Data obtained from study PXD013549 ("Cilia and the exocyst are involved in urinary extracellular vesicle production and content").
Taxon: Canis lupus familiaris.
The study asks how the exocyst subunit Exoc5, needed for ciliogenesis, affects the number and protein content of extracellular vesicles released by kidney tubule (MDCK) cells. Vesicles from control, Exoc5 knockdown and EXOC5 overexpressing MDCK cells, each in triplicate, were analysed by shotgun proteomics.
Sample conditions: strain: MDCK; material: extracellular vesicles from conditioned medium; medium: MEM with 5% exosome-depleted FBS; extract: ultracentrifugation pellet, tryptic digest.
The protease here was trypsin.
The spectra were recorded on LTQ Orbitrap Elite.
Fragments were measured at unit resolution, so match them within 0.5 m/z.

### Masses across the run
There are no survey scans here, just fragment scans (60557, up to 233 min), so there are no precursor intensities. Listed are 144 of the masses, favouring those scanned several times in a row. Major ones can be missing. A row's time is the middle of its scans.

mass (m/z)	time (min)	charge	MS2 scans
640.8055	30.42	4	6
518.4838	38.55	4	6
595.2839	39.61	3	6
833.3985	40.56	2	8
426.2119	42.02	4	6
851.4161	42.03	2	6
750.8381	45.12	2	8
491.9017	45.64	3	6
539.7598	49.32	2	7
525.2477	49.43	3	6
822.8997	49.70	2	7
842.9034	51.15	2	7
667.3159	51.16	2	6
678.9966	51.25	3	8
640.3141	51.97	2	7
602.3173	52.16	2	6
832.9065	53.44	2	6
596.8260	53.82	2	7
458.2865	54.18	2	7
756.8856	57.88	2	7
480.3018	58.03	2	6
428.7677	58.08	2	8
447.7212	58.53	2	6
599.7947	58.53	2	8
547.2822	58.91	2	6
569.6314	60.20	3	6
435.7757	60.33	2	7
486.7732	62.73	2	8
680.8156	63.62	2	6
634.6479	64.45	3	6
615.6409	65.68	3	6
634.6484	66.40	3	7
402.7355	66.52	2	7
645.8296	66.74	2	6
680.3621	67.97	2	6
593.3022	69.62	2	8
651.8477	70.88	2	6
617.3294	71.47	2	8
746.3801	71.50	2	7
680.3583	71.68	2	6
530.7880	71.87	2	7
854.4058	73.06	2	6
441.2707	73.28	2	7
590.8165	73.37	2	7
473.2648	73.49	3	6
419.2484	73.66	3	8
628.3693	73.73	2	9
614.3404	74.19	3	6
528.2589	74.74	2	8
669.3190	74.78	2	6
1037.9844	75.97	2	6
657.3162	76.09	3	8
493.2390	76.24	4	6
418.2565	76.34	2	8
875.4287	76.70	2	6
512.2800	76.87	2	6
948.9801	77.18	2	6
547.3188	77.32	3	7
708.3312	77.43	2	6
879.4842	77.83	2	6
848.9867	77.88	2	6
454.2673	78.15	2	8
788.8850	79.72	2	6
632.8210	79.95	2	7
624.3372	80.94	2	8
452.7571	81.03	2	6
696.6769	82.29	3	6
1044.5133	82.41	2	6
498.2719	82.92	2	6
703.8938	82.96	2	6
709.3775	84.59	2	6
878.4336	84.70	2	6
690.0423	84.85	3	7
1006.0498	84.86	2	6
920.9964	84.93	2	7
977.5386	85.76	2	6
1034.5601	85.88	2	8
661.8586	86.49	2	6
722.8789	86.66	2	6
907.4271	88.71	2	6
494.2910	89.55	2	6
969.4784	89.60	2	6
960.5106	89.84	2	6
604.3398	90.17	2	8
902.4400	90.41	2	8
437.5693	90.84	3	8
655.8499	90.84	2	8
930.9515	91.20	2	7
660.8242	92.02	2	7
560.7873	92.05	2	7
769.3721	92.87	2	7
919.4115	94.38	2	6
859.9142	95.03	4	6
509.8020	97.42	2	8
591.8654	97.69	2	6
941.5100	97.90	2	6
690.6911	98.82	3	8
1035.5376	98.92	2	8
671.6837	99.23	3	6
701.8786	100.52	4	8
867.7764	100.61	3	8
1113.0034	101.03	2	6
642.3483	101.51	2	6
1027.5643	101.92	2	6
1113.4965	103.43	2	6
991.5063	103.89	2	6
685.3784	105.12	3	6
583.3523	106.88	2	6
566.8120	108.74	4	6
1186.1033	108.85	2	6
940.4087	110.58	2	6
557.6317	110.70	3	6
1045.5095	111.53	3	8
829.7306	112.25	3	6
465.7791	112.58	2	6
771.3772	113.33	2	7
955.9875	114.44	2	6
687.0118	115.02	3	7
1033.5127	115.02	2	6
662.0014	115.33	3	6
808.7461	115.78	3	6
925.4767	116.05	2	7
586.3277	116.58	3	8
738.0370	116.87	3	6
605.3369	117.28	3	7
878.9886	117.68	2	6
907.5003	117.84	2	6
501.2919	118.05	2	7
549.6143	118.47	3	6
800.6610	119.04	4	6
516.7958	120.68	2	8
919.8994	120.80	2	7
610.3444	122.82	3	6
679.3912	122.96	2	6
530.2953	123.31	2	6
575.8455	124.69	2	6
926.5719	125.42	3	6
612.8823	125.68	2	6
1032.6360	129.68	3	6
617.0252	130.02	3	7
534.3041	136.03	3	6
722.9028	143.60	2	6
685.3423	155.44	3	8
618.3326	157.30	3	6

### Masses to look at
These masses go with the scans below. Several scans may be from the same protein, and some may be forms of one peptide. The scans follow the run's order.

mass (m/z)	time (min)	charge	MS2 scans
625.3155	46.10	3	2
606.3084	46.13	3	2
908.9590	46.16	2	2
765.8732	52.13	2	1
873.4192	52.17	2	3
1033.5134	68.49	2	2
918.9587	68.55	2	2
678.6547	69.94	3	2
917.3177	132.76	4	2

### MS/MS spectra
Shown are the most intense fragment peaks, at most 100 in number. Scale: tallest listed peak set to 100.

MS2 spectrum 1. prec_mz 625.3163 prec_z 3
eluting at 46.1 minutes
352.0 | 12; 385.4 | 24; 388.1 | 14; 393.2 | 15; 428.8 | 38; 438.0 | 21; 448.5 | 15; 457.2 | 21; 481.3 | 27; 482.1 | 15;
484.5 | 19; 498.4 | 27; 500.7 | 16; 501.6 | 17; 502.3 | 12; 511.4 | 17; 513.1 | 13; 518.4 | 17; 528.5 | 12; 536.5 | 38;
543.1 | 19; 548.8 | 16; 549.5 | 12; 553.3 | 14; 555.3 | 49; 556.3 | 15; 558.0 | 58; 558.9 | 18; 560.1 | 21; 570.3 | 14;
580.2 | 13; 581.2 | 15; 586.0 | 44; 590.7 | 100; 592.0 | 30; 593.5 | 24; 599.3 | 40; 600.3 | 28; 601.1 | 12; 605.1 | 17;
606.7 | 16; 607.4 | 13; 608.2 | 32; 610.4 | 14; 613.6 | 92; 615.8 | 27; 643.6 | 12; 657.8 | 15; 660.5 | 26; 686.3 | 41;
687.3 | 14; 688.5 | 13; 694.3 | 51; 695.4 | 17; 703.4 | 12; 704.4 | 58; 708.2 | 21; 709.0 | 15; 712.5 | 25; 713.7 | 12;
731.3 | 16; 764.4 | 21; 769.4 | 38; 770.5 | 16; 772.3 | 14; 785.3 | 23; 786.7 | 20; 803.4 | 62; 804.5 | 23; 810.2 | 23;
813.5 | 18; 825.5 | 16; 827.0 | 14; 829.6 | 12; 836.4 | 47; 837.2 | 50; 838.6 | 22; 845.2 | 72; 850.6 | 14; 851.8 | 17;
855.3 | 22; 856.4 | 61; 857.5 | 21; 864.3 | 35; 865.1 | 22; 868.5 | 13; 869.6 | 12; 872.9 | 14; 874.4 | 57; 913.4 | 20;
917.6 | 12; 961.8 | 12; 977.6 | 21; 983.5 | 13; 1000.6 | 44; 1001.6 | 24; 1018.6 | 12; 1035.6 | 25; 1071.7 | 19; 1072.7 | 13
Assignment: (cam)-KASSEGSVASGSGLDSLHK (prob. 55%) / K(cam)ASSEGSVASGSGLDSLHK (prob. 15%)
Too few site-determining ions to place the modification firmly.
Interpreted peaks (first sequence): 428.8 -> y8^2 or b9-18^2, 457.2 -> y9^2, 481.3 -> b10^2, 500.7 -> y10^2 or b11-18^2, 536.5 -> y11^2, 553.3 -> b12^2, 586.0 -> y12^2, 599.3 -> y5, 657.8 -> y14^2, 686.3 -> b7-18, 704.4 -> b7, 712.5 -> y6, 713.7 -> y6 isotope, 769.4 -> y7, 770.5 -> y7 isotope, 803.4 -> b8, 804.5 -> b8 isotope, 845.2 -> y18^2, 856.4 -> y8, 857.5 -> y8 isotope, 864.3 -> b18^2, 874.4 -> b9, 913.4 -> y9, 1000.6 -> y10, 1001.6 -> y10 isotope, 1018.6 -> b11

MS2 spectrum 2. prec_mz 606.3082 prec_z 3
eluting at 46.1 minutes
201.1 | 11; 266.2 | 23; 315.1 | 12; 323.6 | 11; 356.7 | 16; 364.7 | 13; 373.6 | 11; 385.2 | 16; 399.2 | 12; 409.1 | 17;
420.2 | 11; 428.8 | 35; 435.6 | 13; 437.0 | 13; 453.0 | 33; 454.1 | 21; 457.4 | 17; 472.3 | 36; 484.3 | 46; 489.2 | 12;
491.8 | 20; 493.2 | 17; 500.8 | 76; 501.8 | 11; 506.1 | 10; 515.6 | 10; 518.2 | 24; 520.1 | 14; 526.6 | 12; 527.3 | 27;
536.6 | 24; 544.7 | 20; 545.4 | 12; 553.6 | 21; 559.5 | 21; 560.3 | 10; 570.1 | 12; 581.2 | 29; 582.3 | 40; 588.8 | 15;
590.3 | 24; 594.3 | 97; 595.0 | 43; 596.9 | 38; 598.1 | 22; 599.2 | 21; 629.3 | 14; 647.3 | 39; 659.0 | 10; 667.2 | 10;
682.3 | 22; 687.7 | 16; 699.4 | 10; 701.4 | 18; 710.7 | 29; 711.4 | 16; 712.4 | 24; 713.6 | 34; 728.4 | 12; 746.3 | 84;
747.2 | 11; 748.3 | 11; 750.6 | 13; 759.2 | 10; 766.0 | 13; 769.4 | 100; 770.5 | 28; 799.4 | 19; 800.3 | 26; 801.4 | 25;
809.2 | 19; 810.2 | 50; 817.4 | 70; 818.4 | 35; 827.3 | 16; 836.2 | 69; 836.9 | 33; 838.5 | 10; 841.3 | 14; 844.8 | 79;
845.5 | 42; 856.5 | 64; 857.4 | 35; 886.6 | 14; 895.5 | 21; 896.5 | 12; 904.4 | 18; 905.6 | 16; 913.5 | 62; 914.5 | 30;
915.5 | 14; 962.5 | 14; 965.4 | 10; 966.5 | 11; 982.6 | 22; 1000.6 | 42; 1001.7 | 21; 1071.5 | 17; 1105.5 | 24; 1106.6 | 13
Assignment: KASSEGSVASGSGLDSLHK (prob. 99%)
Interpreted peaks: 266.2 -> y2-18, 409.1 -> b9^2, 428.8 -> y8^2, 453.0 -> b10^2, 457.4 -> y9^2, 472.3 -> b11-18^2, 484.3 -> y4, 500.8 -> y10^2, 536.6 -> y11^2, 553.6 -> b13^2, 629.3 -> y13^2 or b7-18, 647.3 -> b7, 712.4 -> y6, 728.4 -> b8-18, 746.3 -> b8, 747.2 -> b8 isotope, 766.0 -> y16^2, 769.4 -> y7, 770.5 -> y7 isotope, 799.4 -> b9-18, 817.4 -> b9, 818.4 -> b9 isotope, 836.2 -> b18^2, 844.8 -> y18^2, 856.5 -> y8, 857.4 -> y8 isotope, 904.4 -> b10, 913.5 -> y9, 914.5 -> y9 isotope, 1000.6 -> y10, 1001.7 -> y10 isotope, 1071.5 -> y11, 1105.5 -> b13, 1106.6 -> b13 isotope

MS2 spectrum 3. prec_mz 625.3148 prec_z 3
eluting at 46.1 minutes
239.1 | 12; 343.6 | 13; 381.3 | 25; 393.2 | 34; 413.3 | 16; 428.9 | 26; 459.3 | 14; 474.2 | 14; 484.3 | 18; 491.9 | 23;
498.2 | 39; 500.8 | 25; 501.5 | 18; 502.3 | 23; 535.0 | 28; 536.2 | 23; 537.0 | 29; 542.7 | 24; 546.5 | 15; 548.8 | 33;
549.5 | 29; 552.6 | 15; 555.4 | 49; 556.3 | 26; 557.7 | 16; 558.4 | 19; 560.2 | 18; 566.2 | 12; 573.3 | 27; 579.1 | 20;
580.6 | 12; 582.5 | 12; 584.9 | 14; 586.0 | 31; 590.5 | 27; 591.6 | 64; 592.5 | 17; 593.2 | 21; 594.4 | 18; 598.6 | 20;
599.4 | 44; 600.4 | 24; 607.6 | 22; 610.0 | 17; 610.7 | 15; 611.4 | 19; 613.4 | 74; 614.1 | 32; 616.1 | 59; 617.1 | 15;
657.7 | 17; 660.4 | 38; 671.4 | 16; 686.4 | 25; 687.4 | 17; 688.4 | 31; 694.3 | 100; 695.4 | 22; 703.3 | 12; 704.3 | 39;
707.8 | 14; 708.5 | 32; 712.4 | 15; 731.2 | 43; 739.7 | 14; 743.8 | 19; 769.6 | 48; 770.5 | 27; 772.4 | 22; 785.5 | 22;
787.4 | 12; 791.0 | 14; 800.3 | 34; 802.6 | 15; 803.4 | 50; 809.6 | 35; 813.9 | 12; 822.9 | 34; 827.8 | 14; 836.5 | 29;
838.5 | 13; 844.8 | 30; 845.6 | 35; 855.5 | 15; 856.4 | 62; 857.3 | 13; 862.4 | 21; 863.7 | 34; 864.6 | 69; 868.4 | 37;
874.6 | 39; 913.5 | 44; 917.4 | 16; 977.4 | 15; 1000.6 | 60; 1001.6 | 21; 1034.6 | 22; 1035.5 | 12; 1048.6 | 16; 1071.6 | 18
Compared with scan 2, this peptide measures about 57.02 Da heavier. The peaks in common include scan 2's y4, y6, y7, y8, y9, y10, y11 and y18^2. Moved by the same mass, divided by the ion's charge: that scan's b7 to 704.3, b8 to 803.4, b9 to 874.6, b18^2 to 864.6.
Assignment: (cam)-KASSEGSVASGSGLDSLHK (prob. 70%) / K(cam)ASSEGSVASGSGLDSLHK (prob. 20%)
Too few site-determining ions to place the modification firmly.
Interpreted peaks (first sequence): 413.3 -> b4-18, 428.9 -> b9-18^2 or y8^2, 484.3 -> y4, 500.8 -> y10^2 or b11-18^2, 560.2 -> b5, 586.0 -> y12^2, 599.4 -> y5, 686.4 -> b7-18, 704.3 -> b7, 712.4 -> y6, 739.7 -> b16^2, 769.6 -> y7, 770.5 -> y7 isotope, 785.5 -> b8-18, 803.4 -> b8, 809.6 -> y17^2, 844.8 -> y18^2, 856.4 -> y8, 857.3 -> y8 isotope, 864.6 -> b18^2, 874.6 -> b9, 913.5 -> y9, 1000.6 -> y10, 1001.6 -> y10 isotope, 1071.6 -> y11

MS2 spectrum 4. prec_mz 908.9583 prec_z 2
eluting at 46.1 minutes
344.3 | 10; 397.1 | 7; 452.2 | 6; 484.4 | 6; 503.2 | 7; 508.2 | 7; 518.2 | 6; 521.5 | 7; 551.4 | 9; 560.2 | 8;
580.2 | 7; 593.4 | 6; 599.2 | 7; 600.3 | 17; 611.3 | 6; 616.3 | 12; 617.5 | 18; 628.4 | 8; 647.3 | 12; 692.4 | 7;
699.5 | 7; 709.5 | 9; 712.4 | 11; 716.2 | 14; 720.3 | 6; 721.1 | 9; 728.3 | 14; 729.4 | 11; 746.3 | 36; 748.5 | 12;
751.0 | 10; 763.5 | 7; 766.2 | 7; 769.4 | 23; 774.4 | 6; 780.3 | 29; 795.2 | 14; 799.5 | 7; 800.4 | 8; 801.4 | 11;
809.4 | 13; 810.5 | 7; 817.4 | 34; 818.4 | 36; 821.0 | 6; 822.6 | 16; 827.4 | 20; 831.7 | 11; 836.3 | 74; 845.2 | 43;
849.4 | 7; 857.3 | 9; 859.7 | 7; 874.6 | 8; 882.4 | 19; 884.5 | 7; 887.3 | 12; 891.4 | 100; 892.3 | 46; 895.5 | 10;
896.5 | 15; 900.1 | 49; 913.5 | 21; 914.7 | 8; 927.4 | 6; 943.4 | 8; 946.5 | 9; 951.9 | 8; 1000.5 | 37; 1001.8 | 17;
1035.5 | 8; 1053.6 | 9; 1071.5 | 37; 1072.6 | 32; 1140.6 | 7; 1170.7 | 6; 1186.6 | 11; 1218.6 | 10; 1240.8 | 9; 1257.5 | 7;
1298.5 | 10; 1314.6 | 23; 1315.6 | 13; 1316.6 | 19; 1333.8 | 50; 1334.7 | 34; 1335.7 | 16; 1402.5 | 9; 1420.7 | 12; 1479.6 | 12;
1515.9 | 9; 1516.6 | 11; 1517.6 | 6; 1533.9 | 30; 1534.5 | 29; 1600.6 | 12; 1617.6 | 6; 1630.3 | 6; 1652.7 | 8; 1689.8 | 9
The same neutral mass as scan 2, at another charge and at about the same time. Recurring here: scan 2's b9, y4, y6, y7, y9, y10, y11 and y18^2.
Assignment: KASSEGSVASGSGLDSLHK (prob. 99%)
Interpreted peaks: 397.1 -> y3, 484.4 -> y4, 503.2 -> b5, 560.2 -> b6, 599.2 -> y5, 647.3 -> b7, 712.4 -> y6, 728.3 -> b8-18, 746.3 -> b8, 769.4 -> y7, 799.5 -> b9-18, 800.4 -> b9-17, 809.4 -> y17^2, 817.4 -> b9, 845.2 -> y18^2, 895.5 -> y9-18, 896.5 -> y9-17, 900.1 -> parent-18^2, 913.5 -> y9, 914.7 -> y9 isotope, 943.4 -> b11-18, 1000.5 -> y10, 1071.5 -> y11, 1072.6 -> y11 isotope, 1170.7 -> y12, 1218.6 -> b14, 1257.5 -> y13, 1314.6 -> y14, 1316.6 -> b15-17, 1333.8 -> b15, 1334.7 -> b15 isotope, 1420.7 -> b16, 1533.9 -> b17, 1652.7 -> b18-18

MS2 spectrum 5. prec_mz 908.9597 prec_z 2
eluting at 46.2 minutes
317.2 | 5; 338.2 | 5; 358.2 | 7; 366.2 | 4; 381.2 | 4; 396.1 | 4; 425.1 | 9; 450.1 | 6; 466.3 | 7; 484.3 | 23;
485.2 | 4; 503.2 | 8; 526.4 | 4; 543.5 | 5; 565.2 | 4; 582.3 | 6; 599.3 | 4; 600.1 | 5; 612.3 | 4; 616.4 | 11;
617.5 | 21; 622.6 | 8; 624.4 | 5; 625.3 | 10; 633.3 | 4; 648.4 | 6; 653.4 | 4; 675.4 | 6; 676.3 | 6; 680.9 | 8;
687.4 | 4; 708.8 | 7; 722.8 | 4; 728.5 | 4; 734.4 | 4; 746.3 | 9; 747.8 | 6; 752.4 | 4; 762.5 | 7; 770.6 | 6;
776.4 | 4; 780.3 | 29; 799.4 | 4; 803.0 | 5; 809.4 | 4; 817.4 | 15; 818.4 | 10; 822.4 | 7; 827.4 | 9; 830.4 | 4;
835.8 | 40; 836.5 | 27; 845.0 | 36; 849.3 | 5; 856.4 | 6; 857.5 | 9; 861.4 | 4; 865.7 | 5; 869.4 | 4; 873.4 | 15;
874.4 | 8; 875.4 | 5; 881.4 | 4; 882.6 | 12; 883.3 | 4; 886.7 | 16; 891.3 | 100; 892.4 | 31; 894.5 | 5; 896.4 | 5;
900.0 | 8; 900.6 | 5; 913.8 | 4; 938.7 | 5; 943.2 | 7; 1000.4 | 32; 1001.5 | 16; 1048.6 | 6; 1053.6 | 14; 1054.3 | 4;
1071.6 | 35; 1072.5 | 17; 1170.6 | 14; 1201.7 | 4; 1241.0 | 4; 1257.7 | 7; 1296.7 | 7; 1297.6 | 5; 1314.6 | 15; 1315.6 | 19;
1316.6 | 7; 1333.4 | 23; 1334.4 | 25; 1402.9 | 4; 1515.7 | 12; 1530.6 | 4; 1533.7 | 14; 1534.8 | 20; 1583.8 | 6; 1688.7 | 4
Same neutral mass as scan 2, in a different charge state and at about the same time. Shared peaks include scan 2's b8, b9, y4, y8, y10, y11 and y18^2.
Assignment: KASSEGSVASGSGLDSLHK (prob. 99%)
Interpreted peaks: 484.3 -> y4, 503.2 -> b5, 582.3 -> y5-17, 599.3 -> y5, 746.3 -> b8, 752.4 -> y7-17, 799.4 -> b9-18, 809.4 -> y17^2, 817.4 -> b9, 818.4 -> b9 isotope, 835.8 -> b18^2 or y18-18^2, 845.0 -> y18^2, 856.4 -> y8, 896.4 -> y9-17, 900.0 -> parent-18^2, 1000.4 -> y10, 1001.5 -> y10 isotope, 1048.6 -> b12, 1053.6 -> y11-18, 1071.6 -> y11, 1072.5 -> y11 isotope, 1170.6 -> y12, 1257.7 -> y13, 1296.7 -> y14-18, 1314.6 -> y14, 1315.6 -> b15-18, 1333.4 -> b15, 1515.7 -> b17-18, 1530.6 -> y16, 1533.7 -> b17, 1688.7 -> y18

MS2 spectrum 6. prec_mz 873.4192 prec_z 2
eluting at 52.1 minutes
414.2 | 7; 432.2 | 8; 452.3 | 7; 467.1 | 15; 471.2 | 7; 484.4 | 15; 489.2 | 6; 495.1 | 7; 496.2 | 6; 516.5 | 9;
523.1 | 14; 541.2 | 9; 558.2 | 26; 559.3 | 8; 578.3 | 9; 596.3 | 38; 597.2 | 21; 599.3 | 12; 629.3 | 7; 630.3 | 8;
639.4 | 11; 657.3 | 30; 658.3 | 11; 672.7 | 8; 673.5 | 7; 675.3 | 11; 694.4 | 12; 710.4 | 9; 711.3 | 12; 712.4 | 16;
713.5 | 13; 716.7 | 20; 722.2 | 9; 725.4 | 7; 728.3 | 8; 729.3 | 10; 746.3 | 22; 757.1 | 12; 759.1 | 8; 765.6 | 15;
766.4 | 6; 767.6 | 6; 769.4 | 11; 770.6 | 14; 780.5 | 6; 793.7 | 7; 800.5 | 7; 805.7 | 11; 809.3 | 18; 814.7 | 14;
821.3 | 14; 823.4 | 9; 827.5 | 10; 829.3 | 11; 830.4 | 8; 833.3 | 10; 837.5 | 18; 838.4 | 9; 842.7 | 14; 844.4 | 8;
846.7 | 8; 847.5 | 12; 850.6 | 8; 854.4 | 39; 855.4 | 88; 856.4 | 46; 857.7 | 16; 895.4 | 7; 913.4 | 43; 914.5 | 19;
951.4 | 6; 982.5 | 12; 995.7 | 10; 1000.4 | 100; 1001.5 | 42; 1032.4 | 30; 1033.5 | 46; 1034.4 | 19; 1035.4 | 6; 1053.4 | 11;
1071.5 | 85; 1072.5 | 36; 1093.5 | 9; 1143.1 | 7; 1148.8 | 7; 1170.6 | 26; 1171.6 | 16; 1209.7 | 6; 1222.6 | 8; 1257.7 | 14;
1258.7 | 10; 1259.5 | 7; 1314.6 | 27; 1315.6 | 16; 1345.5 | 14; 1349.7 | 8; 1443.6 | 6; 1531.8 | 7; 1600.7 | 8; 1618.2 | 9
Relative to scan 4, this peptide measures about 71.08 Da lighter. Shared peaks include scan 4's y6, y7, y9, y10, y11, y12, y13 and y14. Moved by the same mass: scan 4's b5 to 432.2 (b4 here), b6 to 489.2 (b5 here), b8 to 675.3 (b7 here), b9 to 746.3 (b8 here), b16 to 1349.7 (b15 here).
Assignment: (cam)-ASSEGSVASGSGLDSLHK (prob. 60%)
Interpreted peaks: 414.2 -> b4-18, 432.2 -> b4, 471.2 -> b5-18, 484.4 -> y4, 489.2 -> b5, 558.2 -> b6-18, 559.3 -> b6-18 isotope, 599.3 -> y5, 629.3 -> y13^2, 657.3 -> b7-18, 658.3 -> b7-18 isotope, 675.3 -> b7, 694.4 -> y6-18, 712.4 -> y6, 728.3 -> b8-18, 746.3 -> b8, 769.4 -> y7, 833.3 -> b9, 895.4 -> y9-18, 913.4 -> y9, 914.5 -> y9 isotope, 982.5 -> y10-18, 1000.4 -> y10, 1001.5 -> y10 isotope, 1071.5 -> y11, 1072.5 -> y11 isotope, 1170.6 -> y12, 1171.6 -> y12 isotope, 1257.7 -> y13, 1258.7 -> y13 isotope, 1314.6 -> y14, 1315.6 -> y14 isotope, 1349.7 -> b15, 1443.6 -> y15

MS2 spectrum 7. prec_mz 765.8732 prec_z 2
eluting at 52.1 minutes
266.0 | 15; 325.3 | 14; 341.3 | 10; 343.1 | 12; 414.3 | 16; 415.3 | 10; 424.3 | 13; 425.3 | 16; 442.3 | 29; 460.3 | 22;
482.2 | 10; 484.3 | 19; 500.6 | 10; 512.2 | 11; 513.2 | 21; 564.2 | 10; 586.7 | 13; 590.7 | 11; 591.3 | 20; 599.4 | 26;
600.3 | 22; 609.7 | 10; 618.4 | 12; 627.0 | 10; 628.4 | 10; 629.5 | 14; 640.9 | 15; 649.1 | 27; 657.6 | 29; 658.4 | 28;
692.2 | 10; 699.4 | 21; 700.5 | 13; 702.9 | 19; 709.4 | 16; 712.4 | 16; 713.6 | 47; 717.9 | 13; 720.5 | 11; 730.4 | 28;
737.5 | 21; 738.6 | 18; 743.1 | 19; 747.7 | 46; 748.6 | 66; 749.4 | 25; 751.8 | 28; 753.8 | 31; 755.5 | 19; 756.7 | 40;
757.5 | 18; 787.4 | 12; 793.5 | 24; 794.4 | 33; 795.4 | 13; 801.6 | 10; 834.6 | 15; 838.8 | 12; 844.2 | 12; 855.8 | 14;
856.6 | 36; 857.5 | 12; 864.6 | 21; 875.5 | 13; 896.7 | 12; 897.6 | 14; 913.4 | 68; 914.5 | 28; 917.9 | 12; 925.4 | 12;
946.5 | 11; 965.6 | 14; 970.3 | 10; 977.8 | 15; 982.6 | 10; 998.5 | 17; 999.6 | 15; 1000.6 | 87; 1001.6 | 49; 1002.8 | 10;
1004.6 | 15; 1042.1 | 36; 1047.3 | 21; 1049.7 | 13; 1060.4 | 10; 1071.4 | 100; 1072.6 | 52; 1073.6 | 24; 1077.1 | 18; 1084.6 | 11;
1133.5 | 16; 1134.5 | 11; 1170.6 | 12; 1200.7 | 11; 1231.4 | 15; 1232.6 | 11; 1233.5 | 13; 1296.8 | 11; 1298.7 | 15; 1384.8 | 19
Compared with scan 4, the neutral mass is about 286.17 Da lighter. The peaks in common include scan 4's y4, y5, y6, y9, y10, y11 and y12. Moved by the same mass: that scan's b8 to 460.3 (b5 here).
Assignment: SEGSVASGSGLDSLHK (prob. 99%)
Interpreted peaks: 343.1 -> b4-18, 442.3 -> b5-18, 460.3 -> b5, 484.3 -> y4, 513.2 -> b6-18, 599.4 -> y5, 618.4 -> b7, 629.5 -> y13^2, 712.4 -> y6, 713.6 -> y15-18^2, 756.7 -> parent-18^2, 856.6 -> y8, 857.5 -> y8 isotope, 913.4 -> y9, 1000.6 -> y10, 1001.6 -> y10 isotope, 1071.4 -> y11, 1072.6 -> y11 isotope, 1170.6 -> y12, 1384.8 -> b15

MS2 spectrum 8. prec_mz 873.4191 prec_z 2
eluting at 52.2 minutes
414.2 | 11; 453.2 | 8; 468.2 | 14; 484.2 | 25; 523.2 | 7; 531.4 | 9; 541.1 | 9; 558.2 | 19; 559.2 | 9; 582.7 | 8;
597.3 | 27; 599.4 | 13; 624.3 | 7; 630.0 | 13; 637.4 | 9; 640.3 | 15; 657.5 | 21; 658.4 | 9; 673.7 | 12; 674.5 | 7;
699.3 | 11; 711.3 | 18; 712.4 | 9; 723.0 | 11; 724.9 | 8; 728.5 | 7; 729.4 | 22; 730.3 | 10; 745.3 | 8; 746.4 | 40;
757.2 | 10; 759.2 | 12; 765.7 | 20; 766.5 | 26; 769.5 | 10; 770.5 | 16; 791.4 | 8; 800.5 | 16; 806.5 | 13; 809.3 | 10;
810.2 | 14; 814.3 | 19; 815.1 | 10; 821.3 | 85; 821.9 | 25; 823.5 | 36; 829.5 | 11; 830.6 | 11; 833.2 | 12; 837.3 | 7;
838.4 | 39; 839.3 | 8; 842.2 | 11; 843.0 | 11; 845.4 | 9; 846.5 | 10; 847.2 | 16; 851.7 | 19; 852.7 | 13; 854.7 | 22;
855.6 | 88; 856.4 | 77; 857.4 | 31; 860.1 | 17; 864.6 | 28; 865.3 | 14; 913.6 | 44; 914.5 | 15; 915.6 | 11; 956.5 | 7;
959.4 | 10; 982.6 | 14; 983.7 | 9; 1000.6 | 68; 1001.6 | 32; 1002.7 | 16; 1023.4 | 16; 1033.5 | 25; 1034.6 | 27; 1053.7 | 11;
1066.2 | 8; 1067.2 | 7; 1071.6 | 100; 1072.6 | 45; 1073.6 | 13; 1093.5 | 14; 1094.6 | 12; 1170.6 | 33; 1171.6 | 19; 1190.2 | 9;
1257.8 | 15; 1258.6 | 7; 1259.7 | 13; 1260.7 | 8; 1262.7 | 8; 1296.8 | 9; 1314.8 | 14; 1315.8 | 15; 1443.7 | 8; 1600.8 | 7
Compared with scan 4, this peptide measures about 71.08 Da lighter. The peaks in common include that scan's y6, y7, y9, y10, y11, y12, y13 and y14. Shifted by that mass: scan 4's b9 to 746.4 (b8 here), b15 to 1262.7 (b14 here).
Assignment: (cam)-ASSEGSVASGSGLDSLHK (prob. 75%)
Interpreted peaks: 414.2 -> b4-18, 558.2 -> b6-18, 599.4 -> y5, 712.4 -> y6, 728.5 -> b8-18, 746.4 -> b8, 769.5 -> y7, 800.5 -> b17^2 or y17-18^2, 864.6 -> parent-18^2, 913.6 -> y9, 914.5 -> y9 isotope, 959.4 -> b11-18, 982.6 -> y10-18, 983.7 -> y10-18 isotope, 1000.6 -> y10, 1001.6 -> y10 isotope, 1034.6 -> b12, 1071.6 -> y11, 1072.6 -> y11 isotope, 1170.6 -> y12, 1171.6 -> y12 isotope, 1257.8 -> y13, 1258.6 -> y13 isotope, 1262.7 -> b14, 1314.8 -> y14, 1443.7 -> y15, 1600.8 -> y17-17

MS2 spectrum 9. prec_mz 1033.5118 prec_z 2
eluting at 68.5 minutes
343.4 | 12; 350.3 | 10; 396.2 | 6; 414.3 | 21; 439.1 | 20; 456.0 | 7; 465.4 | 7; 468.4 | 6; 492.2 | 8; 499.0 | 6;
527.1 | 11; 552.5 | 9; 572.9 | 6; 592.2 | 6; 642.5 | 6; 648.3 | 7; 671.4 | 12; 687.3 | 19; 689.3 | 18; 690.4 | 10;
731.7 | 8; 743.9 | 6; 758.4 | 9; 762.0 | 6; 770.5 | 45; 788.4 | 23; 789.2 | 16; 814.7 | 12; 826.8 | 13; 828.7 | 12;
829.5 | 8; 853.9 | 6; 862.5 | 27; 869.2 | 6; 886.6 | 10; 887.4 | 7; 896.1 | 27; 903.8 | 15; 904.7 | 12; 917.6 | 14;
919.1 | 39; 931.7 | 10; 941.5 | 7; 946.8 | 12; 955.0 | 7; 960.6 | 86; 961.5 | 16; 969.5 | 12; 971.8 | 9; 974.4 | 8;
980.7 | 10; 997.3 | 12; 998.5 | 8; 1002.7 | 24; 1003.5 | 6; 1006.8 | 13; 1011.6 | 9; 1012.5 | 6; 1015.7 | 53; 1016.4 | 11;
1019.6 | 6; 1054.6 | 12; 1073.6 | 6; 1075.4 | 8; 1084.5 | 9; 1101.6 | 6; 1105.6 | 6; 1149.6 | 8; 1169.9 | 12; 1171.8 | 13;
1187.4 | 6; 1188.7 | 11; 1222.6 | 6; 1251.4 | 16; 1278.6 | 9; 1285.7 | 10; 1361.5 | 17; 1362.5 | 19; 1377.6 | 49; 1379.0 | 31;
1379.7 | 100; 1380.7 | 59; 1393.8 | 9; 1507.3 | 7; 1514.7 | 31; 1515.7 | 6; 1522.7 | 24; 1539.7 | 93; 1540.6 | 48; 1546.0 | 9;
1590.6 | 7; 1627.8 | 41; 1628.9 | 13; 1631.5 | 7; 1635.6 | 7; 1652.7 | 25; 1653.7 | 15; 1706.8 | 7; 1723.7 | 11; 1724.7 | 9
Assignment: TQIAIC(cam)PNNHEVHIYEK (prob. 99%)
Interpreted peaks: 396.2 -> b4-18, 414.3 -> b4, 439.1 -> y3, 671.4 -> y5-18, 687.3 -> b6, 689.3 -> y5, 690.4 -> y5 isotope, 770.5 -> y12^2, 788.4 -> y6, 862.5 -> y14^2, 896.1 -> b15^2, 917.6 -> y7, 919.1 -> y15^2, 960.6 -> b16^2, 1012.5 -> b9, 1054.6 -> y8, 1149.6 -> b10, 1278.6 -> b11, 1377.6 -> b12, 1379.7 -> y11, 1380.7 -> y11 isotope, 1514.7 -> b13, 1515.7 -> b13 isotope, 1539.7 -> y12, 1540.6 -> y12 isotope, 1627.8 -> b14, 1628.9 -> b14 isotope, 1652.7 -> y13, 1653.7 -> y13 isotope, 1706.8 -> y14-17, 1723.7 -> y14, 1724.7 -> y14 isotope

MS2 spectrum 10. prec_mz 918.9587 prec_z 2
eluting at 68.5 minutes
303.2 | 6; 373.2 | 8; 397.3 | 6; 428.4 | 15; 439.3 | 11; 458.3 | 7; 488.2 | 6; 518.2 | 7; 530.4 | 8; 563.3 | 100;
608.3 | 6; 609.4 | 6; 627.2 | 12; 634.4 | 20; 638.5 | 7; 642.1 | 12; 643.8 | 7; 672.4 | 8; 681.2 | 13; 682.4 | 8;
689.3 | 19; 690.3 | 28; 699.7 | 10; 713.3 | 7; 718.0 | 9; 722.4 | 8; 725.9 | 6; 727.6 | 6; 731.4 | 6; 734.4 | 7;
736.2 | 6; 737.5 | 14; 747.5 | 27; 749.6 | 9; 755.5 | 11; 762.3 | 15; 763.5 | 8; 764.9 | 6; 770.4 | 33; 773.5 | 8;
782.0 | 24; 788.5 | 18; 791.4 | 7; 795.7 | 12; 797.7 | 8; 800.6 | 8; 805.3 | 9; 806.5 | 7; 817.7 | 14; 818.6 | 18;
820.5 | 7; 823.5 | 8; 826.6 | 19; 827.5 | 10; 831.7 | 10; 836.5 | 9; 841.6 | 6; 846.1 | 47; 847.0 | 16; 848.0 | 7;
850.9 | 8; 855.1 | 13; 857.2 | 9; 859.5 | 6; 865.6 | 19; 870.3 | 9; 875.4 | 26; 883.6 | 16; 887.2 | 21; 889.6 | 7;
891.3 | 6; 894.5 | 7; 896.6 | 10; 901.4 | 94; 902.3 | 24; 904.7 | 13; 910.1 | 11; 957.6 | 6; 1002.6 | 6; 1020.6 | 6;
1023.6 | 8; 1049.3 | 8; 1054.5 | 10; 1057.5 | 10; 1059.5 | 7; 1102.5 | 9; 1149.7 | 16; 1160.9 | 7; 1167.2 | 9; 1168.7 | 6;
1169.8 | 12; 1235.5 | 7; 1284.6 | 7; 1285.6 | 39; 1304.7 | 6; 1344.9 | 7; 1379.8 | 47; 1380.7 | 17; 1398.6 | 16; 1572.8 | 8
Compared with scan 9, this peptide measures about 229.11 Da lighter. Recurring here: scan 9's y3, y5, y6, y8, y11 and y12^2. Moved by the same mass, divided by the ion's charge: scan 9's b6 to 458.3 (b4 here), b11 to 1049.3 (b9 here), b13 to 1285.6 (b11 here), b14 to 1398.6 (b12 here), b16^2 to 846.1 (b14^2 here).
Assignment: IAIC(cam)PNNHEVHIYEK (prob. 99%)
Interpreted peaks: 439.3 -> y3, 458.3 -> b4, 642.1 -> y10^2, 672.4 -> y5-17, 689.3 -> y5, 690.3 -> y11^2, 770.4 -> y12^2, 788.5 -> y6, 846.1 -> b14^2, 910.1 -> parent-18^2, 1049.3 -> b9, 1054.5 -> y8, 1168.7 -> y9, 1285.6 -> b11, 1379.8 -> y11, 1398.6 -> b12

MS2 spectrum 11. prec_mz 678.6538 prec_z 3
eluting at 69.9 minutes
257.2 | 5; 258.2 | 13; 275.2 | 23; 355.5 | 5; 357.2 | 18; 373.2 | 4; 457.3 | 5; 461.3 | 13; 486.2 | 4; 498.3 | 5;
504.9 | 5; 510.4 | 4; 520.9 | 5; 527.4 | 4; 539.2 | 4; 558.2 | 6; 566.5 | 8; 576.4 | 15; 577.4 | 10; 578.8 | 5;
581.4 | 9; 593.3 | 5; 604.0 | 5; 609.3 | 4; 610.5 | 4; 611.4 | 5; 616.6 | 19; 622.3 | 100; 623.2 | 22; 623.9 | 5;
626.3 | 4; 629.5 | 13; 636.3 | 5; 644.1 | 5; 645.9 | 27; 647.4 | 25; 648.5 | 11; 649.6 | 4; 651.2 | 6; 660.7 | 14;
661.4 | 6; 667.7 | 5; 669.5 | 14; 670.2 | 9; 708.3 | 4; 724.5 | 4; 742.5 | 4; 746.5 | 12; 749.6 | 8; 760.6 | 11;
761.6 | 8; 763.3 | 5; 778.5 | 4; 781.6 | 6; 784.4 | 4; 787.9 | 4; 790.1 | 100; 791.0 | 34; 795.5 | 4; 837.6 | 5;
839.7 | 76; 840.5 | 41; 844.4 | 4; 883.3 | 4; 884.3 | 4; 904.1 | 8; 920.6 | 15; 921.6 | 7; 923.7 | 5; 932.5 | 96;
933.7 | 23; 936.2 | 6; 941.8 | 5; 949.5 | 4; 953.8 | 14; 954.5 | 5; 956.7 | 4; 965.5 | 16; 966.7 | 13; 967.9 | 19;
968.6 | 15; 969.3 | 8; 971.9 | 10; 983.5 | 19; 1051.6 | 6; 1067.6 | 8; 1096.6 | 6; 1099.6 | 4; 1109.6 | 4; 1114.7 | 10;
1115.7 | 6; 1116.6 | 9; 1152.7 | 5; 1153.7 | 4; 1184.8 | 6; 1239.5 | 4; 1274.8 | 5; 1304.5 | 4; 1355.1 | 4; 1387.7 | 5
Assignment: VAWVSHDSTMC(cam)LADADKK (prob. 99%)
Interpreted peaks: 257.2 -> y2-18, 258.2 -> y2-17, 275.2 -> y2, 357.2 -> b3, 373.2 -> y3-17, 461.3 -> y4, 576.4 -> y5, 622.3 -> y16^3, 645.9 -> y17^3, 647.4 -> y6, 648.5 -> y6 isotope, 742.5 -> y7-18, 746.5 -> y13^2, 760.6 -> y7, 790.1 -> y14^2, 795.5 -> b7, 839.7 -> y15^2, 920.6 -> y8, 921.6 -> y8 isotope, 932.5 -> y16^2, 965.5 -> b9-18, 967.9 -> y17^2, 983.5 -> b9, 1051.6 -> y9, 1152.7 -> y10, 1153.7 -> y10 isotope, 1387.7 -> b12

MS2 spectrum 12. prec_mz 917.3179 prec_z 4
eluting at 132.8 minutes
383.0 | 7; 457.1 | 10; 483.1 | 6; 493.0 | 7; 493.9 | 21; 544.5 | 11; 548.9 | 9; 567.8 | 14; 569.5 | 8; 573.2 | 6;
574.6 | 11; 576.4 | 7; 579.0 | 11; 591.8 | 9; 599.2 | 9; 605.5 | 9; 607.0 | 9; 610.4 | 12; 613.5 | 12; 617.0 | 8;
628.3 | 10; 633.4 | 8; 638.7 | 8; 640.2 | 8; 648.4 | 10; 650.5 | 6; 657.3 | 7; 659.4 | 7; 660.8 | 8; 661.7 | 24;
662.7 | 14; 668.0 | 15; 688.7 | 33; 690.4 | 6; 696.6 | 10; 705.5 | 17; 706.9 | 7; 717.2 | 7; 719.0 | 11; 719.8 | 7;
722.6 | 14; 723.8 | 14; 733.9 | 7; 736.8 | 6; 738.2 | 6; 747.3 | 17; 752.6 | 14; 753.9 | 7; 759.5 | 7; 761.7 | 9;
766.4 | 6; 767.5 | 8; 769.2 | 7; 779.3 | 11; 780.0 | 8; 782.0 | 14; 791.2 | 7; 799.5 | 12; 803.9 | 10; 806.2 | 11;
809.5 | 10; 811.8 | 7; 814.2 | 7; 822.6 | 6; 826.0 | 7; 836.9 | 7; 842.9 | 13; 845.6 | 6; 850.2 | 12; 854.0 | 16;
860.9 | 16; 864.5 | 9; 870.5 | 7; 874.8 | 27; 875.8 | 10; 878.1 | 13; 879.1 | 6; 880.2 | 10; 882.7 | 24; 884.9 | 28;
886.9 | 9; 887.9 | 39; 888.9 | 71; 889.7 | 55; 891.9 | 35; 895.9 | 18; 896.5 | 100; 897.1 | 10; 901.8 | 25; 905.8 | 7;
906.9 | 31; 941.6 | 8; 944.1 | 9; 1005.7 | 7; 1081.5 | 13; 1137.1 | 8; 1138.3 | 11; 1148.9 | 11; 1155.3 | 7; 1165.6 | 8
Assignment: unknown

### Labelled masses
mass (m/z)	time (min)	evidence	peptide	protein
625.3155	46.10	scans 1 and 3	(cam)-KASSEGSVASGSGLDSLHK (site uncertain)	ARPC1B
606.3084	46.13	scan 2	KASSEGSVASGSGLDSLHK	ARPC1B
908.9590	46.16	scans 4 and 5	KASSEGSVASGSGLDSLHK	ARPC1B
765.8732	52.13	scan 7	SEGSVASGSGLDSLHK	ARPC1B
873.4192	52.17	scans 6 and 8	(cam)-ASSEGSVASGSGLDSLHK (uncertain)	ARPC1B, if the peptide is right
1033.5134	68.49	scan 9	TQIAIC(cam)PNNHEVHIYEK	ARPC1B
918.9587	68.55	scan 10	IAIC(cam)PNNHEVHIYEK	ARPC1B
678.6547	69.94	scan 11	VAWVSHDSTMC(cam)LADADKK	ARPC1B
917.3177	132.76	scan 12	unlabelled	-

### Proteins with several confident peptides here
- Scans 2, 3, 4, 5, 7, 9, 10 and 11: 5 peptides of Actin-related protein 2/3 complex subunit (ARPC1B, A0A8C0NDL7). These scans cover residues 21-37, 217-234 and 308-326 of its 372 residues. Scans 1, 6 and 8 may belong here too.